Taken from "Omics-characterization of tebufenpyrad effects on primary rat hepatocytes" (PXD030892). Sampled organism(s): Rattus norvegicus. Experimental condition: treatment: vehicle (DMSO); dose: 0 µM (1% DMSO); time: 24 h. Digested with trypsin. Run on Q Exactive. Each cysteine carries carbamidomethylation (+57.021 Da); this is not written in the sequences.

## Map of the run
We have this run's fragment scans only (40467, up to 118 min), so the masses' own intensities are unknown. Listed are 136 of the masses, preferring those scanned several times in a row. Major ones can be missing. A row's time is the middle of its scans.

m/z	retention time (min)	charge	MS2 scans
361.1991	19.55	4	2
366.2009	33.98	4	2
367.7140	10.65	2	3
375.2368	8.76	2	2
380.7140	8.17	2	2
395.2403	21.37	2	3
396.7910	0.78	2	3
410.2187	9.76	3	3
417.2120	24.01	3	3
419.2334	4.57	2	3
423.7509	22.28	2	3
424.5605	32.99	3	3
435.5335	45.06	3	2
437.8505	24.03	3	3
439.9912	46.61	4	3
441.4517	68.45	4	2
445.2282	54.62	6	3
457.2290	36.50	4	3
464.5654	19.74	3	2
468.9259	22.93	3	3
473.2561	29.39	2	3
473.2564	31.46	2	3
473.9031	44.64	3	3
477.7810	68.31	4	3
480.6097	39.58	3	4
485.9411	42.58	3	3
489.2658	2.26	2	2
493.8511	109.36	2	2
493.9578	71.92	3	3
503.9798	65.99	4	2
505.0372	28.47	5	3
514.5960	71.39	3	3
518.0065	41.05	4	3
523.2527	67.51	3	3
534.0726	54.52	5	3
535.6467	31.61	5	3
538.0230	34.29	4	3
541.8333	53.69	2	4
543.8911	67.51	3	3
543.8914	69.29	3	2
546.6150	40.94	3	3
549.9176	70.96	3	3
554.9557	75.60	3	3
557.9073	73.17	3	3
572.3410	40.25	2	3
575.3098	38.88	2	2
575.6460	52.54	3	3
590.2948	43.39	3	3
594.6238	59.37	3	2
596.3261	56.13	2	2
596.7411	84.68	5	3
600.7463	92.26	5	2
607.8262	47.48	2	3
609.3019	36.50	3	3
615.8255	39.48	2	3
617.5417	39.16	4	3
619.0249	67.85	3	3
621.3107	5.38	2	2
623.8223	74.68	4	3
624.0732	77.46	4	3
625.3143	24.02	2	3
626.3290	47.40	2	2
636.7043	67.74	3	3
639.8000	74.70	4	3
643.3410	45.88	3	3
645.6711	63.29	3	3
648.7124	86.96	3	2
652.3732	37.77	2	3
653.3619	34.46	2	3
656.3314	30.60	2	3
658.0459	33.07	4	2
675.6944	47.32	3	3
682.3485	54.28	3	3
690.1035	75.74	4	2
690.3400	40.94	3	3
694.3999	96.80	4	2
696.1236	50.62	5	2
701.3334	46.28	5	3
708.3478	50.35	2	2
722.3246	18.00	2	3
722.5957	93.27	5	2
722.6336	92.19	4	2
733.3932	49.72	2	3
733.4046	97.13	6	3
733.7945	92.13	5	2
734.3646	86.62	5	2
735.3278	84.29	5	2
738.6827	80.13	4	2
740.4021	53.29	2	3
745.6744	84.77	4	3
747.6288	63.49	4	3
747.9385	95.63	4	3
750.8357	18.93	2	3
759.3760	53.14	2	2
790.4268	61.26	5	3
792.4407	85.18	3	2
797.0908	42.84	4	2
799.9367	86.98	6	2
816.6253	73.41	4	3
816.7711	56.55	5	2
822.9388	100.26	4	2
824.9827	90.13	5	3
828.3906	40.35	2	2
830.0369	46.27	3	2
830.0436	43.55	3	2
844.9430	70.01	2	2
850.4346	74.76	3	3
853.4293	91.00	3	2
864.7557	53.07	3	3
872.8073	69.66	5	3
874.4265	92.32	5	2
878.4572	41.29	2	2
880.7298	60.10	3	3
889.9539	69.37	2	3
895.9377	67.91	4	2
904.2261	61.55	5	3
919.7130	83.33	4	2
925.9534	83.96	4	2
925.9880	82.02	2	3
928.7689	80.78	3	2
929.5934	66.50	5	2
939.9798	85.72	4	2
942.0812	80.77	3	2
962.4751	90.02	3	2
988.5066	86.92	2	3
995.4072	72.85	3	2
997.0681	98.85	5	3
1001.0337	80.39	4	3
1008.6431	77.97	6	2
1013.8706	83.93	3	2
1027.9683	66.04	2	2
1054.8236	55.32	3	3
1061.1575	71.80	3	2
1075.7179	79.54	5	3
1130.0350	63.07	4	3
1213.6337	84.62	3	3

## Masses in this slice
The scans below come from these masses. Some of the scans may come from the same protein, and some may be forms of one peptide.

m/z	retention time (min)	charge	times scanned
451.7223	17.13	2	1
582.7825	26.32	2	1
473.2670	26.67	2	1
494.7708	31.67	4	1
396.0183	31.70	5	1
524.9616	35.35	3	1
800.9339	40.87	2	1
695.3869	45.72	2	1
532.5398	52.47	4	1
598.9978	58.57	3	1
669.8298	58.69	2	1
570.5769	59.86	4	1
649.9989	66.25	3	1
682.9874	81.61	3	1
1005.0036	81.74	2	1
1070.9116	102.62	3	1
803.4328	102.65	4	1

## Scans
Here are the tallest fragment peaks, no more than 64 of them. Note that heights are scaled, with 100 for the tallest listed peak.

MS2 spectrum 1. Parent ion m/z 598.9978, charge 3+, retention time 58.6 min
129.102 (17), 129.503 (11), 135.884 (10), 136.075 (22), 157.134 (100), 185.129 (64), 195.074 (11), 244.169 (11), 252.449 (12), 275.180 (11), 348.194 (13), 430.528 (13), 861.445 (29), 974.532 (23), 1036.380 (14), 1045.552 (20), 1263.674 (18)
Hits:
* ALLAYAFALAGNQDTKK	highly likely
Protein: Alpha-2-macroglobulin (A2m, P06238)
Labelled peaks:
129.102 17 y1-H2O
129.503 11 none
135.884 10 none
136.075 22 immonium Y
157.134 100 a2
185.129 64 b2
195.074 11 none
244.169 11 none
252.449 12 none
275.180 11 none
348.194 13 int(LAY)
430.528 13 none
861.445 29 y8
974.532 23 y9
1036.380 14 none
1045.552 20 none
1263.674 18 y12

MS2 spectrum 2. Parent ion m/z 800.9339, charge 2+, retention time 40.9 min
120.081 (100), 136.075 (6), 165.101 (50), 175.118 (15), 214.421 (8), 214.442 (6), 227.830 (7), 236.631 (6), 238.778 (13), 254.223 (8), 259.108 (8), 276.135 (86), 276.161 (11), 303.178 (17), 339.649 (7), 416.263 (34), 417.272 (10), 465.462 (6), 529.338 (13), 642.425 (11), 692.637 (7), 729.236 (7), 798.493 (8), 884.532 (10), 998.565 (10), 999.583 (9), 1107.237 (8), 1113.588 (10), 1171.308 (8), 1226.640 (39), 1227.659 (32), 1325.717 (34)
Hits:
* FQVNNNNQLLLQR	almost certain
Protein: Alpha-2-macroglobulin (A2m, P06238)
Labelled peaks:
120.081 100 immonium F
136.075 6 none
165.101 50 none
175.118 15 y1
214.421 8 none
214.442 6 none
227.830 7 none
236.631 6 none
238.778 13 none
254.223 8 none
259.108 8 b2-NH3
276.135 86 b2
276.161 11 none
303.178 17 y2
339.649 7 none
416.263 34 y3
417.272 10 none
465.462 6 none
529.338 13 y4
642.425 11 y5
692.637 7 none
729.236 7 none
798.493 8 none
884.532 10 y7
998.565 10 y8
999.583 9 none
1107.237 8 none
1113.588 10 none
1171.308 8 none
1226.640 39 y10
1227.659 32 none
1325.717 34 y11

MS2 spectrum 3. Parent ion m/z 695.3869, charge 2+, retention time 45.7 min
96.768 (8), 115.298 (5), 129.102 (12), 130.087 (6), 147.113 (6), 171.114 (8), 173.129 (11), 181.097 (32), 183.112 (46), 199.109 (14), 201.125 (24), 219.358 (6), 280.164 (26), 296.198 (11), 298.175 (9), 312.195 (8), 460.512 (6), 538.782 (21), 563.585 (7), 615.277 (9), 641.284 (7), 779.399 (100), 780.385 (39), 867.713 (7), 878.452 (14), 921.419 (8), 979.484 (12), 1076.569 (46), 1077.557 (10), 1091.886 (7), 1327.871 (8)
Hits:
* VTLPTVPGDYTVK	highly likely
Protein: Alpha-2-macroglobulin (A2m, P06238)
Labelled peaks:
96.768 8 none
115.298 5 none
129.102 12 y1-H2O
130.087 6 y1-NH3
147.113 6 y1
171.114 8 int(PT-CO)
173.129 11 a2
181.097 32 int(PT-H2O)
183.112 46 b2-H2O
199.109 14 int(PT)
201.125 24 b2
219.358 6 none
280.164 26 int(PTV-H2O)
296.198 11 b3-H2O
298.175 9 int(PTV)
312.195 8 int(TLP)
460.512 6 none
538.782 21 y10²⁺
563.585 7 none
615.277 9 none
641.284 7 none
779.399 100 y7
780.385 39 none
867.713 7 none
878.452 14 y8
921.419 8 none
979.484 12 none
1076.569 46 y10
1077.557 10 none
1091.886 7 none
1327.871 8 none

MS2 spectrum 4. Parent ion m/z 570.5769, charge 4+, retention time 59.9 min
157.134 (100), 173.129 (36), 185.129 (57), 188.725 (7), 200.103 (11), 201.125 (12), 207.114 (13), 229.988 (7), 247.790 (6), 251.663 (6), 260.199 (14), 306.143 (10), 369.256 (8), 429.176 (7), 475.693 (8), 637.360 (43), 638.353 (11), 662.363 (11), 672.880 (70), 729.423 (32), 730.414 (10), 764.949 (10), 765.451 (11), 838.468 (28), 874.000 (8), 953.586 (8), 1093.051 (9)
Hits:
* ALLAYAFALAGNQDTKKEILK isolated at M+1	almost certain
Protein: Alpha-2-macroglobulin (A2m, P06238)
Labelled peaks:
157.134 100 a2
173.129 36 none
185.129 57 b2
188.725 7 none
200.103 11 none
201.125 12 none
207.114 13 none
229.988 7 none
247.790 6 none
251.663 6 y4²⁺
260.199 14 y2
306.143 10 int(AYA)
369.256 8 b4
429.176 7 none
475.693 8 none
637.360 43 y11²⁺
638.353 11 none
662.363 11 none
672.880 70 y12²⁺
729.423 32 y13²⁺
730.414 10 none
764.949 10 y14²⁺
765.451 11 y14²⁺+i
838.468 28 y15²⁺
874.000 8 y16²⁺
953.586 8 none
1093.051 9 none

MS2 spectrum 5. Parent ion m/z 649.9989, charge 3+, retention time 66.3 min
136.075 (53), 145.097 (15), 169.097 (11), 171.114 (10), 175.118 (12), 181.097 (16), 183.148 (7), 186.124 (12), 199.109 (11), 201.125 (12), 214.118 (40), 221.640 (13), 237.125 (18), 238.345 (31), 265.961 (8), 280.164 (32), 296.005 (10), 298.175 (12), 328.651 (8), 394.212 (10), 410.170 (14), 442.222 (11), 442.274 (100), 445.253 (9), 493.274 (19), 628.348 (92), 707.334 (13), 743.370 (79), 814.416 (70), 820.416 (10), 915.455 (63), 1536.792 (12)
Hits:
* VNPTVFFDITADGEPLGR	highly likely
Protein: Peptidyl-prolyl cis-trans isomerase A (Ppia, P10111)
Labelled peaks:
136.075 53 none
145.097 15 none
169.097 11 none
171.114 10 int(LG)
175.118 12 y1
181.097 16 int(PT-H2O)
183.148 7 none
186.124 12 a2
199.109 11 int(PT)
201.125 12 int(TV)
214.118 40 b2
221.640 13 y4²⁺
237.125 18 none
238.345 31 none
265.961 8 none
280.164 32 int(PTV-H2O)
296.005 10 none
298.175 12 int(PTV)
328.651 8 none
394.212 10 b4-H2O
410.170 14 int(FFD)
442.222 11 none
442.274 100 y4
445.253 9 none
493.274 19 b5-H2O
628.348 92 y6
707.334 13 none
743.370 79 y7
814.416 70 y8
820.416 10 none
915.455 63 y9
1536.792 12 y14

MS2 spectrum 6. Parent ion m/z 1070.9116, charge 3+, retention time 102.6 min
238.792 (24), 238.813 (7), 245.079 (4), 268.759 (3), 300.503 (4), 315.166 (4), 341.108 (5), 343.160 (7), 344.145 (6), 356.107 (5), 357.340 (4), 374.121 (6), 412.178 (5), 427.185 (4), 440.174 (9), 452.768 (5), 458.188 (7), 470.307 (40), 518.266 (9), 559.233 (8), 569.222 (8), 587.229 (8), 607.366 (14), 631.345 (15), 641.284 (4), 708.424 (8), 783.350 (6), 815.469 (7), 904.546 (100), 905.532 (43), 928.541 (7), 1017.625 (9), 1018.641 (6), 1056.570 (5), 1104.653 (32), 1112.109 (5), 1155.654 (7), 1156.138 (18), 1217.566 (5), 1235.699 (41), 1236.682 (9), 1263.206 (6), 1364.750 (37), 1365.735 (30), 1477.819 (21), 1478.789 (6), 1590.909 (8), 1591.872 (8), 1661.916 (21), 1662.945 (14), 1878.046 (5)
Hits:
* GGVEDEVTLSAYITIALLEMSLPVTHPVVR isolated at M+1	almost certain
Protein: Alpha-2-macroglobulin (A2m, P06238)
Labelled peaks:
238.792 24 none
238.813 7 none
245.079 4 int(ED)
268.759 3 none
300.503 4 none
315.166 4 a4
341.108 5 none
343.160 7 b4
344.145 6 int(VED)
356.107 5 int(EDE-H2O)
357.340 4 none
374.121 6 int(EDE)
412.178 5 none
427.185 4 none
440.174 9 b5-H2O
452.768 5 y8²⁺
458.188 7 b5
470.307 40 y4
518.266 9 none
559.233 8 a6
569.222 8 b6-H2O
587.229 8 b6
607.366 14 y5
631.345 15 none
641.284 4 none
708.424 8 y6
783.350 6 none
815.469 7 none
904.546 100 y8
905.532 43 none
928.541 7 none
1017.625 9 y9
1018.641 6 none
1056.570 5 none
1104.653 32 y10
1112.109 5 none
1155.654 7 y21²⁺
1156.138 18 none
1217.566 5 none
1235.699 41 y11
1236.682 9 none
1263.206 6 none
1364.750 37 y12
1365.735 30 none
1477.819 21 y13
1478.789 6 none
1590.909 8 y14
1591.872 8 none
1661.916 21 y15
1662.945 14 none
1878.046 5 none

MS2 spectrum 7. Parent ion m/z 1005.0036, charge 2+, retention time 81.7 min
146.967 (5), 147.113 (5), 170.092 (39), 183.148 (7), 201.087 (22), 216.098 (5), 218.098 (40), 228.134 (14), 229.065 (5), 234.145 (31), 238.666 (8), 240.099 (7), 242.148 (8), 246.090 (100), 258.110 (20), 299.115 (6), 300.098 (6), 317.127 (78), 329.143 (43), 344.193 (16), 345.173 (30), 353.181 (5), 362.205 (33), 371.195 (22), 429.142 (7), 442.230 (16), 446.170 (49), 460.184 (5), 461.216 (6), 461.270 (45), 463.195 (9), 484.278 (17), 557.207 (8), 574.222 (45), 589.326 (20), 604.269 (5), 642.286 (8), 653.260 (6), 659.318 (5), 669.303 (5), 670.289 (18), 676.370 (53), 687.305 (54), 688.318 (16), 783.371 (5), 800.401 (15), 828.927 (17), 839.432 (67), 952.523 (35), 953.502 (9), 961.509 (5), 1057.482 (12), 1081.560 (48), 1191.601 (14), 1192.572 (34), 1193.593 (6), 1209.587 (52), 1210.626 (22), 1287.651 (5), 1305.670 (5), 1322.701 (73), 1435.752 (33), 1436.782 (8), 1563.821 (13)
Hits:
* NMAEQIIQEIYSQVQSK	almost certain
Protein: Transketolase (Tkt, P50137)
Labelled peaks:
146.967 5 none
147.113 5 y1
170.092 39 none
183.148 7 none
201.087 22 int(AE)
216.098 5 int(SQ)
218.098 40 a2
228.134 14 int(QV)
229.065 5 b2-NH3
234.145 31 y2
238.666 8 none
240.099 7 int(EQ-H2O)
242.148 8 int(QI)
246.090 100 b2
258.110 20 int(EQ)
299.115 6 b3-H2O
300.098 6 b3-NH3
317.127 78 b3
329.143 43 int(AEQ)
344.193 16 y3-H2O
345.173 30 y3-NH3
353.181 5 int(EQI-H2O)
362.205 33 y3
371.195 22 int(EQI)
429.142 7 b4-NH3
442.230 16 int(AEQI)
446.170 49 b4
460.184 5 int(MAEQ)
461.216 6 none
461.270 45 y4
463.195 9 none
484.278 17 int(EQII)
557.207 8 b5-NH3
574.222 45 b5
589.326 20 y5
604.269 5 none
642.286 8 none
653.260 6 none
659.318 5 a6
669.303 5 b6-H2O
670.289 18 b6-NH3
676.370 53 y6
687.305 54 b6
688.318 16 none
783.371 5 b7-NH3
800.401 15 b7
828.927 17 none
839.432 67 y7
952.523 35 y8
953.502 9 none
961.509 5 none
1057.482 12 b9
1081.560 48 y9
1191.601 14 y10-H2O
1192.572 34 y10-NH3
1193.593 6 none
1209.587 52 y10
1210.626 22 none
1287.651 5 none
1305.670 5 y11-NH3
1322.701 73 y11
1435.752 33 y12
1436.782 8 none
1563.821 13 y13

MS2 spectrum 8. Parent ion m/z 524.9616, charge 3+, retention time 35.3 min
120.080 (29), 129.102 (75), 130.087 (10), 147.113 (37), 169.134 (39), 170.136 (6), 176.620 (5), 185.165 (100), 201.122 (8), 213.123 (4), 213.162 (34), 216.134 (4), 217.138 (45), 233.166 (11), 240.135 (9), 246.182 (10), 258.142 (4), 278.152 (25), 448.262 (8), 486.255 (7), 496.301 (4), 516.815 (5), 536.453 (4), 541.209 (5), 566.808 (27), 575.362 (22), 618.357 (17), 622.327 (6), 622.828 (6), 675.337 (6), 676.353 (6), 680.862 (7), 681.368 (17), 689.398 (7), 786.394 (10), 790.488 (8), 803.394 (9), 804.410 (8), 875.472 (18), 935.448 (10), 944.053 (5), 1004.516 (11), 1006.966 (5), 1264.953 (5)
Hits:
* VLVEKEGEAGIAVMK	almost certain
Protein: Enoyl-CoA delta isomerase 1, mitochondrial (Eci1, P23965)
Labelled peaks:
120.080 29 none
129.102 75 y1-H2O
130.087 10 y1-NH3
147.113 37 y1
169.134 39 none
170.136 6 none
176.620 5 none
185.165 100 a2
201.122 8 none
213.123 4 none
213.162 34 b2
216.134 4 none
217.138 45 none
233.166 11 none
240.135 9 none
246.182 10 none
258.142 4 none
278.152 25 y2
448.262 8 y4
486.255 7 int(VEKE)
496.301 4 none
516.815 5 none
536.453 4 none
541.209 5 none
566.808 27 y11²⁺
575.362 22 none
618.357 17 y6
622.327 6 y12-H2O²⁺
622.828 6 y12-H2O²⁺+i
675.337 6 none
676.353 6 none
680.862 7 y13²⁺
681.368 17 none
689.398 7 y7
786.394 10 none
790.488 8 none
803.394 9 none
804.410 8 none
875.472 18 y9
935.448 10 none
944.053 5 none
1004.516 11 y10
1006.966 5 none
1264.953 5 none

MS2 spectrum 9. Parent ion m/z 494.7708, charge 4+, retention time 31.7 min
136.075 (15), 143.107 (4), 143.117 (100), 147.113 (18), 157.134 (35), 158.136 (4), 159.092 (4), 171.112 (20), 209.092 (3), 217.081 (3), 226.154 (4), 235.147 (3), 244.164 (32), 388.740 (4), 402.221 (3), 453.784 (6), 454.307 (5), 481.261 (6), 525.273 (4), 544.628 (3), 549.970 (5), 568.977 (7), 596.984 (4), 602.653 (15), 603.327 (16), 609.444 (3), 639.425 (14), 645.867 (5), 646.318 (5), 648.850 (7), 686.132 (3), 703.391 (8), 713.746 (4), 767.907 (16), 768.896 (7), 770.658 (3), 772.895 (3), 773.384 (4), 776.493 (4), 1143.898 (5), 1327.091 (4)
Hits:
* GITGIEDKEAWHGKPLPK	almost certain
Protein: Transketolase (Tkt, P50137)
Labelled peaks:
136.075 15 none
143.107 4 none
143.117 100 a2
147.113 18 y1
157.134 35 none
158.136 4 none
159.092 4 immonium W
171.112 20 b2
209.092 3 none
217.081 3 none
226.154 4 y2-H2O
235.147 3 none
244.164 32 y2
388.740 4 y7²⁺
402.221 3 none
453.784 6 none
454.307 5 y4
481.261 6 none
525.273 4 none
544.628 3 none
549.970 5 y14³⁺
568.977 7 y15³⁺
596.984 4 none
602.653 15 y16³⁺
603.327 16 none
609.444 3 none
639.425 14 y6
645.867 5 y11²⁺
646.318 5 none
648.850 7 none
686.132 3 none
703.391 8 y12²⁺
713.746 4 none
767.907 16 y13²⁺
768.896 7 none
770.658 3 none
772.895 3 none
773.384 4 none
776.493 4 y7
1143.898 5 none
1327.091 4 none

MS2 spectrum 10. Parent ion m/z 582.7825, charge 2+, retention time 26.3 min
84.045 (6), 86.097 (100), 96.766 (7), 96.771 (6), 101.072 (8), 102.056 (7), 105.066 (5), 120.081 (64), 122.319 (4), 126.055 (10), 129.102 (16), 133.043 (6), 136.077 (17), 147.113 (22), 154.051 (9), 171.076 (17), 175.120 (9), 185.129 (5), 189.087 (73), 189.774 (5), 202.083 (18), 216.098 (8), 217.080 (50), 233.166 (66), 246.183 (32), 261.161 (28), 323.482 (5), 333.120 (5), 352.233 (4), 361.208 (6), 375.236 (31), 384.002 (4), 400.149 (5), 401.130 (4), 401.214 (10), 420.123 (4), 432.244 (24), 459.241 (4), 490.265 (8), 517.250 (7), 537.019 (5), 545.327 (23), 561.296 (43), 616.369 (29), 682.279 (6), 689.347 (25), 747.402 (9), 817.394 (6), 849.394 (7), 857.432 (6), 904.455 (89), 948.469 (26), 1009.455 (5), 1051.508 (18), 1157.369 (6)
Hits:
* SESNMAIADVK	almost certain
Protein: Alpha-2-macroglobulin (A2m, P06238)
Labelled peaks:
84.045 6 immonium E-H2O
86.097 100 immonium L/I
96.766 7 none
96.771 6 none
101.072 8 none
102.056 7 immonium E
105.066 5 none
120.081 64 none
122.319 4 none
126.055 10 none
129.102 16 y1-H2O
133.043 6 none
136.077 17 none
147.113 22 y1
154.051 9 none
171.076 17 none
175.120 9 none
185.129 5 none
189.087 73 a2
189.774 5 none
202.083 18 none
216.098 8 none
217.080 50 b2
233.166 66 none
246.183 32 y2
261.161 28 none
323.482 5 none
333.120 5 int(SNM)
352.233 4 none
361.208 6 y3
375.236 31 none
384.002 4 none
400.149 5 b4-H2O
401.130 4 b4-NH3
401.214 10 none
420.123 4 none
432.244 24 y4
459.241 4 none
490.265 8 none
517.250 7 none
537.019 5 none
545.327 23 y5
561.296 43 none
616.369 29 y6
682.279 6 none
689.347 25 none
747.402 9 y7
817.394 6 none
849.394 7 none
857.432 6 none
904.455 89 none
948.469 26 y9
1009.455 5 none
1051.508 18 none
1157.369 6 none

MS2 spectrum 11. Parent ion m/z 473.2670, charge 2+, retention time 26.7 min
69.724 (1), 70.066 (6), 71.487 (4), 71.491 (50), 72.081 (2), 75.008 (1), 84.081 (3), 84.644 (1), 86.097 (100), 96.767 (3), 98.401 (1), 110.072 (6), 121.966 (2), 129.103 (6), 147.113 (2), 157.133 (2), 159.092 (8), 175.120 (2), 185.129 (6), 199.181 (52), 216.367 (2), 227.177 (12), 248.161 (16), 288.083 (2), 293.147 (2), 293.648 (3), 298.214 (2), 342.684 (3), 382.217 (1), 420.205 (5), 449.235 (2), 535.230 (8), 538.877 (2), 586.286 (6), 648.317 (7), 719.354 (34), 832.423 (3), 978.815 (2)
Hits:
* IIALDGDTK	almost certain
Protein: Transketolase (Tkt, P50137)
Labelled peaks:
69.724 1 none
70.066 6 none
71.487 4 none
71.491 50 none
72.081 2 none
75.008 1 none
84.081 3 immonium K-NH3
84.644 1 none
86.097 100 immonium L/I
96.767 3 none
98.401 1 none
110.072 6 none
121.966 2 none
129.103 6 y1-H2O
147.113 2 y1
157.133 2 int(IA-CO)
159.092 8 none
175.120 2 none
185.129 6 int(IA)
199.181 52 a2
216.367 2 none
227.177 12 b2
248.161 16 y2
288.083 2 int(DGD)
293.147 2 none
293.648 3 none
298.214 2 b3
342.684 3 none
382.217 1 none
420.205 5 y4
449.235 2 none
535.230 8 y5
538.877 2 none
586.286 6 none
648.317 7 y6
719.354 34 y7
832.423 3 none
978.815 2 none

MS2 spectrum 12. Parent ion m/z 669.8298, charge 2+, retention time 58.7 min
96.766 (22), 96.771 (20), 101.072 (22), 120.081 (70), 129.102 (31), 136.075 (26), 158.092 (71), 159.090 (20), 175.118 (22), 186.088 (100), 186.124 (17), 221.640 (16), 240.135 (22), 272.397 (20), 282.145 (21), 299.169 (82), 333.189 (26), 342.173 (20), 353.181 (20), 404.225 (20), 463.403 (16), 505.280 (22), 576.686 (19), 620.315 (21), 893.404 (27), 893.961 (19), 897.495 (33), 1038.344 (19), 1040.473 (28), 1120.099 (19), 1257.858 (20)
Hits:
* NALFCLDTAWK	almost certain
Protein: Alpha-2-macroglobulin (A2m, P06238)
Labelled peaks:
96.766 22 none
96.771 20 none
101.072 22 none
120.081 70 immonium F
129.102 31 y1-H2O
136.075 26 none
158.092 71 a2
159.090 20 immonium W
175.118 22 none
186.088 100 b2
186.124 17 none
221.640 16 none
240.135 22 none
272.397 20 none
282.145 21 b3-NH3
299.169 82 b3
333.189 26 y2
342.173 20 none
353.181 20 none
404.225 20 y3
463.403 16 none
505.280 22 y4
576.686 19 none
620.315 21 y5
893.404 27 y7
893.961 19 none
897.495 33 none
1038.344 19 none
1040.473 28 y8
1120.099 19 none
1257.858 20 none

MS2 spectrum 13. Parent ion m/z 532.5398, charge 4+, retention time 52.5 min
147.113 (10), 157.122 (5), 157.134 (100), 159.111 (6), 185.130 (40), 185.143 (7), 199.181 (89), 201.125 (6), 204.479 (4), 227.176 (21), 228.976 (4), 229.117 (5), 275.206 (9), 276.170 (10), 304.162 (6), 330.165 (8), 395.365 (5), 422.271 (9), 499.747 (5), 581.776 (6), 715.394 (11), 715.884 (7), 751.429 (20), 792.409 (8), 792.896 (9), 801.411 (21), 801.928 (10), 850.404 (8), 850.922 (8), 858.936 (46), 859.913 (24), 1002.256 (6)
Hits:
* IIALDGDTKNSTFSELFKK	highly likely
Protein: Transketolase (Tkt, P50137)
Labelled peaks:
147.113 10 y1
157.122 5 none
157.134 100 int(IA-CO)
159.111 6 none
185.130 40 int(IA)
185.143 7 none
199.181 89 a2
201.125 6 int(LD-CO)
204.479 4 none
227.176 21 b2
228.976 4 none
229.117 5 int(LD)
275.206 9 y2
276.170 10 int(FK)
304.162 6 none
330.165 8 int(SEL)
395.365 5 none
422.271 9 y3
499.747 5 none
581.776 6 none
715.394 11 y12²⁺
715.884 7 none
751.429 20 y6
792.409 8 y14-H2O²⁺
792.896 9 y14-NH3²⁺
801.411 21 y14²⁺
801.928 10 none
850.404 8 y15-NH3²⁺
850.922 8 none
858.936 46 y15²⁺
859.913 24 none
1002.256 6 none

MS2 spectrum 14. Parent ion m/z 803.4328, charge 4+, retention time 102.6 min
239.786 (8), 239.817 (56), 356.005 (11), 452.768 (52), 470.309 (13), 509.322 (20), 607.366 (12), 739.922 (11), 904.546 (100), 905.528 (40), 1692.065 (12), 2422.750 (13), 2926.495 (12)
Hits:
* GGVEDEVTLSAYITIALLEMSLPVTHPVVR isolated at M+1	about even
Protein: Alpha-2-macroglobulin (A2m, P06238), if the peptide is right
Labelled peaks:
239.786 8 none
239.817 56 none
356.005 11 none
452.768 52 y8²⁺
470.309 13 y4
509.322 20 y9²⁺
607.366 12 y5
739.922 11 none
904.546 100 y8
905.528 40 none
1692.065 12 none
2422.750 13 none
2926.495 12 none

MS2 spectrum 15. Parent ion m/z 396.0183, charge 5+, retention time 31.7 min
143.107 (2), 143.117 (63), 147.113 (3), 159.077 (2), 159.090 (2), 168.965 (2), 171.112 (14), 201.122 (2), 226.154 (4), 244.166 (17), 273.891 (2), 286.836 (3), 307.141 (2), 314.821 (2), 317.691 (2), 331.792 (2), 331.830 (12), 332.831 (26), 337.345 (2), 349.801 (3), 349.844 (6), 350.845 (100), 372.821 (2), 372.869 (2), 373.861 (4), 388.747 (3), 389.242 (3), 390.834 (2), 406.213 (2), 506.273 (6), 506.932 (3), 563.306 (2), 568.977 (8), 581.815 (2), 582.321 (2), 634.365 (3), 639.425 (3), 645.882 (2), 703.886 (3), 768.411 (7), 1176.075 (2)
The same neutral mass as scan 9, in a different charge state and at about the same time. Shared peaks include scan 9's b2, y1, y2, y6, y7²⁺, y11²⁺ and y15³⁺.
Hits:
* GITGIEDKEAWHGKPLPK	highly likely
Protein: Transketolase (Tkt, P50137)
Labelled peaks:
143.107 2 none
143.117 63 a2
147.113 3 y1
159.077 2 none
159.090 2 immonium W
168.965 2 none
171.112 14 b2
201.122 2 none
226.154 4 y2-H2O
244.166 17 y2
273.891 2 none
286.836 3 none
307.141 2 none
314.821 2 none
317.691 2 none
331.792 2 none
331.830 12 none
332.831 26 none
337.345 2 none
349.801 3 none
349.844 6 none
350.845 100 none
372.821 2 none
372.869 2 none
373.861 4 none
388.747 3 y7²⁺
389.242 3 none
390.834 2 none
406.213 2 none
506.273 6 none
506.932 3 none
563.306 2 none
568.977 8 y15³⁺
581.815 2 y10²⁺
582.321 2 y10²⁺+i
634.365 3 none
639.425 3 y6
645.882 2 y11²⁺
703.886 3 none
768.411 7 none
1176.075 2 none

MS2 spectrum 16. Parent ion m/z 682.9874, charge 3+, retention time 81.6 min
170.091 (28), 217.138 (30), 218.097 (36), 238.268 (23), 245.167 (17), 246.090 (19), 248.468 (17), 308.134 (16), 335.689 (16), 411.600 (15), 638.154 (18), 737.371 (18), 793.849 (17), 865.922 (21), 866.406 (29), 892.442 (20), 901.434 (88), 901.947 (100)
Hits: no confident match

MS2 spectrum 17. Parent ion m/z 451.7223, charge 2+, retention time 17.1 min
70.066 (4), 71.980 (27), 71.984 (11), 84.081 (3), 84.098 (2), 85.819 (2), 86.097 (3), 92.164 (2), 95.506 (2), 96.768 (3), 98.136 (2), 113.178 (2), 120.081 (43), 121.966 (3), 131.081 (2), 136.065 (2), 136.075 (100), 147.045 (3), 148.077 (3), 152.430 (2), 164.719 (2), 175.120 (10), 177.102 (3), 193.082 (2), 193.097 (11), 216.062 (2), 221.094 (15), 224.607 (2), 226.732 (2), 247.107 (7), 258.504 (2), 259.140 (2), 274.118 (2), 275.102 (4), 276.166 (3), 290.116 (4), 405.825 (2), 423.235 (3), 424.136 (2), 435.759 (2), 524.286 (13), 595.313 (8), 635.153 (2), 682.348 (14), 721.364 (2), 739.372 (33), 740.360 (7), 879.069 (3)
Hits:
* YGSATFTR	almost certain
Protein: Alpha-2-macroglobulin (A2m, P06238)
Labelled peaks:
70.066 4 none
71.980 27 none
71.984 11 none
84.081 3 none
84.098 2 none
85.819 2 none
86.097 3 none
92.164 2 none
95.506 2 none
96.768 3 none
98.136 2 none
113.178 2 none
120.081 43 immonium F
121.966 3 none
131.081 2 none
136.065 2 none
136.075 100 immonium Y
147.045 3 none
148.077 3 none
152.430 2 none
164.719 2 none
175.120 10 y1
177.102 3 none
193.082 2 none
193.097 11 a2
216.062 2 none
221.094 15 b2
224.607 2 none
226.732 2 none
247.107 7 none
258.504 2 none
259.140 2 y2-NH3
274.118 2 none
275.102 4 none
276.166 3 y2
290.116 4 b3-H2O
405.825 2 none
423.235 3 y3
424.136 2 none
435.759 2 none
524.286 13 y4
595.313 8 y5
635.153 2 none
682.348 14 y6
721.364 2 y7-H2O
739.372 33 y7
740.360 7 none
879.069 3 none

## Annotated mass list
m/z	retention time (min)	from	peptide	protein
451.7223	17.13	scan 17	YGSATFTR	A2m
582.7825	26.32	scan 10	SESNMAIADVK	A2m
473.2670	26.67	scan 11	IIALDGDTK	Tkt
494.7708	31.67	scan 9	GITGIEDKEAWHGKPLPK	Tkt
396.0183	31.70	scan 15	GITGIEDKEAWHGKPLPK	Tkt
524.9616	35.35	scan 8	VLVEKEGEAGIAVMK	Eci1
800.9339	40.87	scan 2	FQVNNNNQLLLQR	A2m
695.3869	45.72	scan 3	VTLPTVPGDYTVK	A2m
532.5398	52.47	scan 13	IIALDGDTKNSTFSELFKK	Tkt
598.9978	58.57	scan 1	ALLAYAFALAGNQDTKK	A2m
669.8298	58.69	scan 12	NALFCLDTAWK	A2m
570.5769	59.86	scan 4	ALLAYAFALAGNQDTKKEILK isolated at M+1	A2m
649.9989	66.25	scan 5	VNPTVFFDITADGEPLGR	Ppia
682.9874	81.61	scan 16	unknown	-
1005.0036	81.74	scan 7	NMAEQIIQEIYSQVQSK	Tkt
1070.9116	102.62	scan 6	GGVEDEVTLSAYITIALLEMSLPVTHPVVR isolated at M+1	A2m
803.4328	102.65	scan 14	GGVEDEVTLSAYITIALLEMSLPVTHPVVR isolated at M+1 (uncertain)	A2m, if the peptide is right

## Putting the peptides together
- Scans 1, 2, 3, 4, 6, 10, 12 and 17: 8 peptides of Alpha-2-macroglobulin (A2m, P06238). These scans cover residues 1091-1131, 1146-1166, 1262-1269, 1288-1313 and 1372-1382 of its 1472 residues. Scan 14 may belong here too.
- Scans 7, 9, 11, 13 and 15: 4 peptides of Transketolase (Tkt, P50137). These scans cover residues 247-281 and 335-353 of its 623 residues.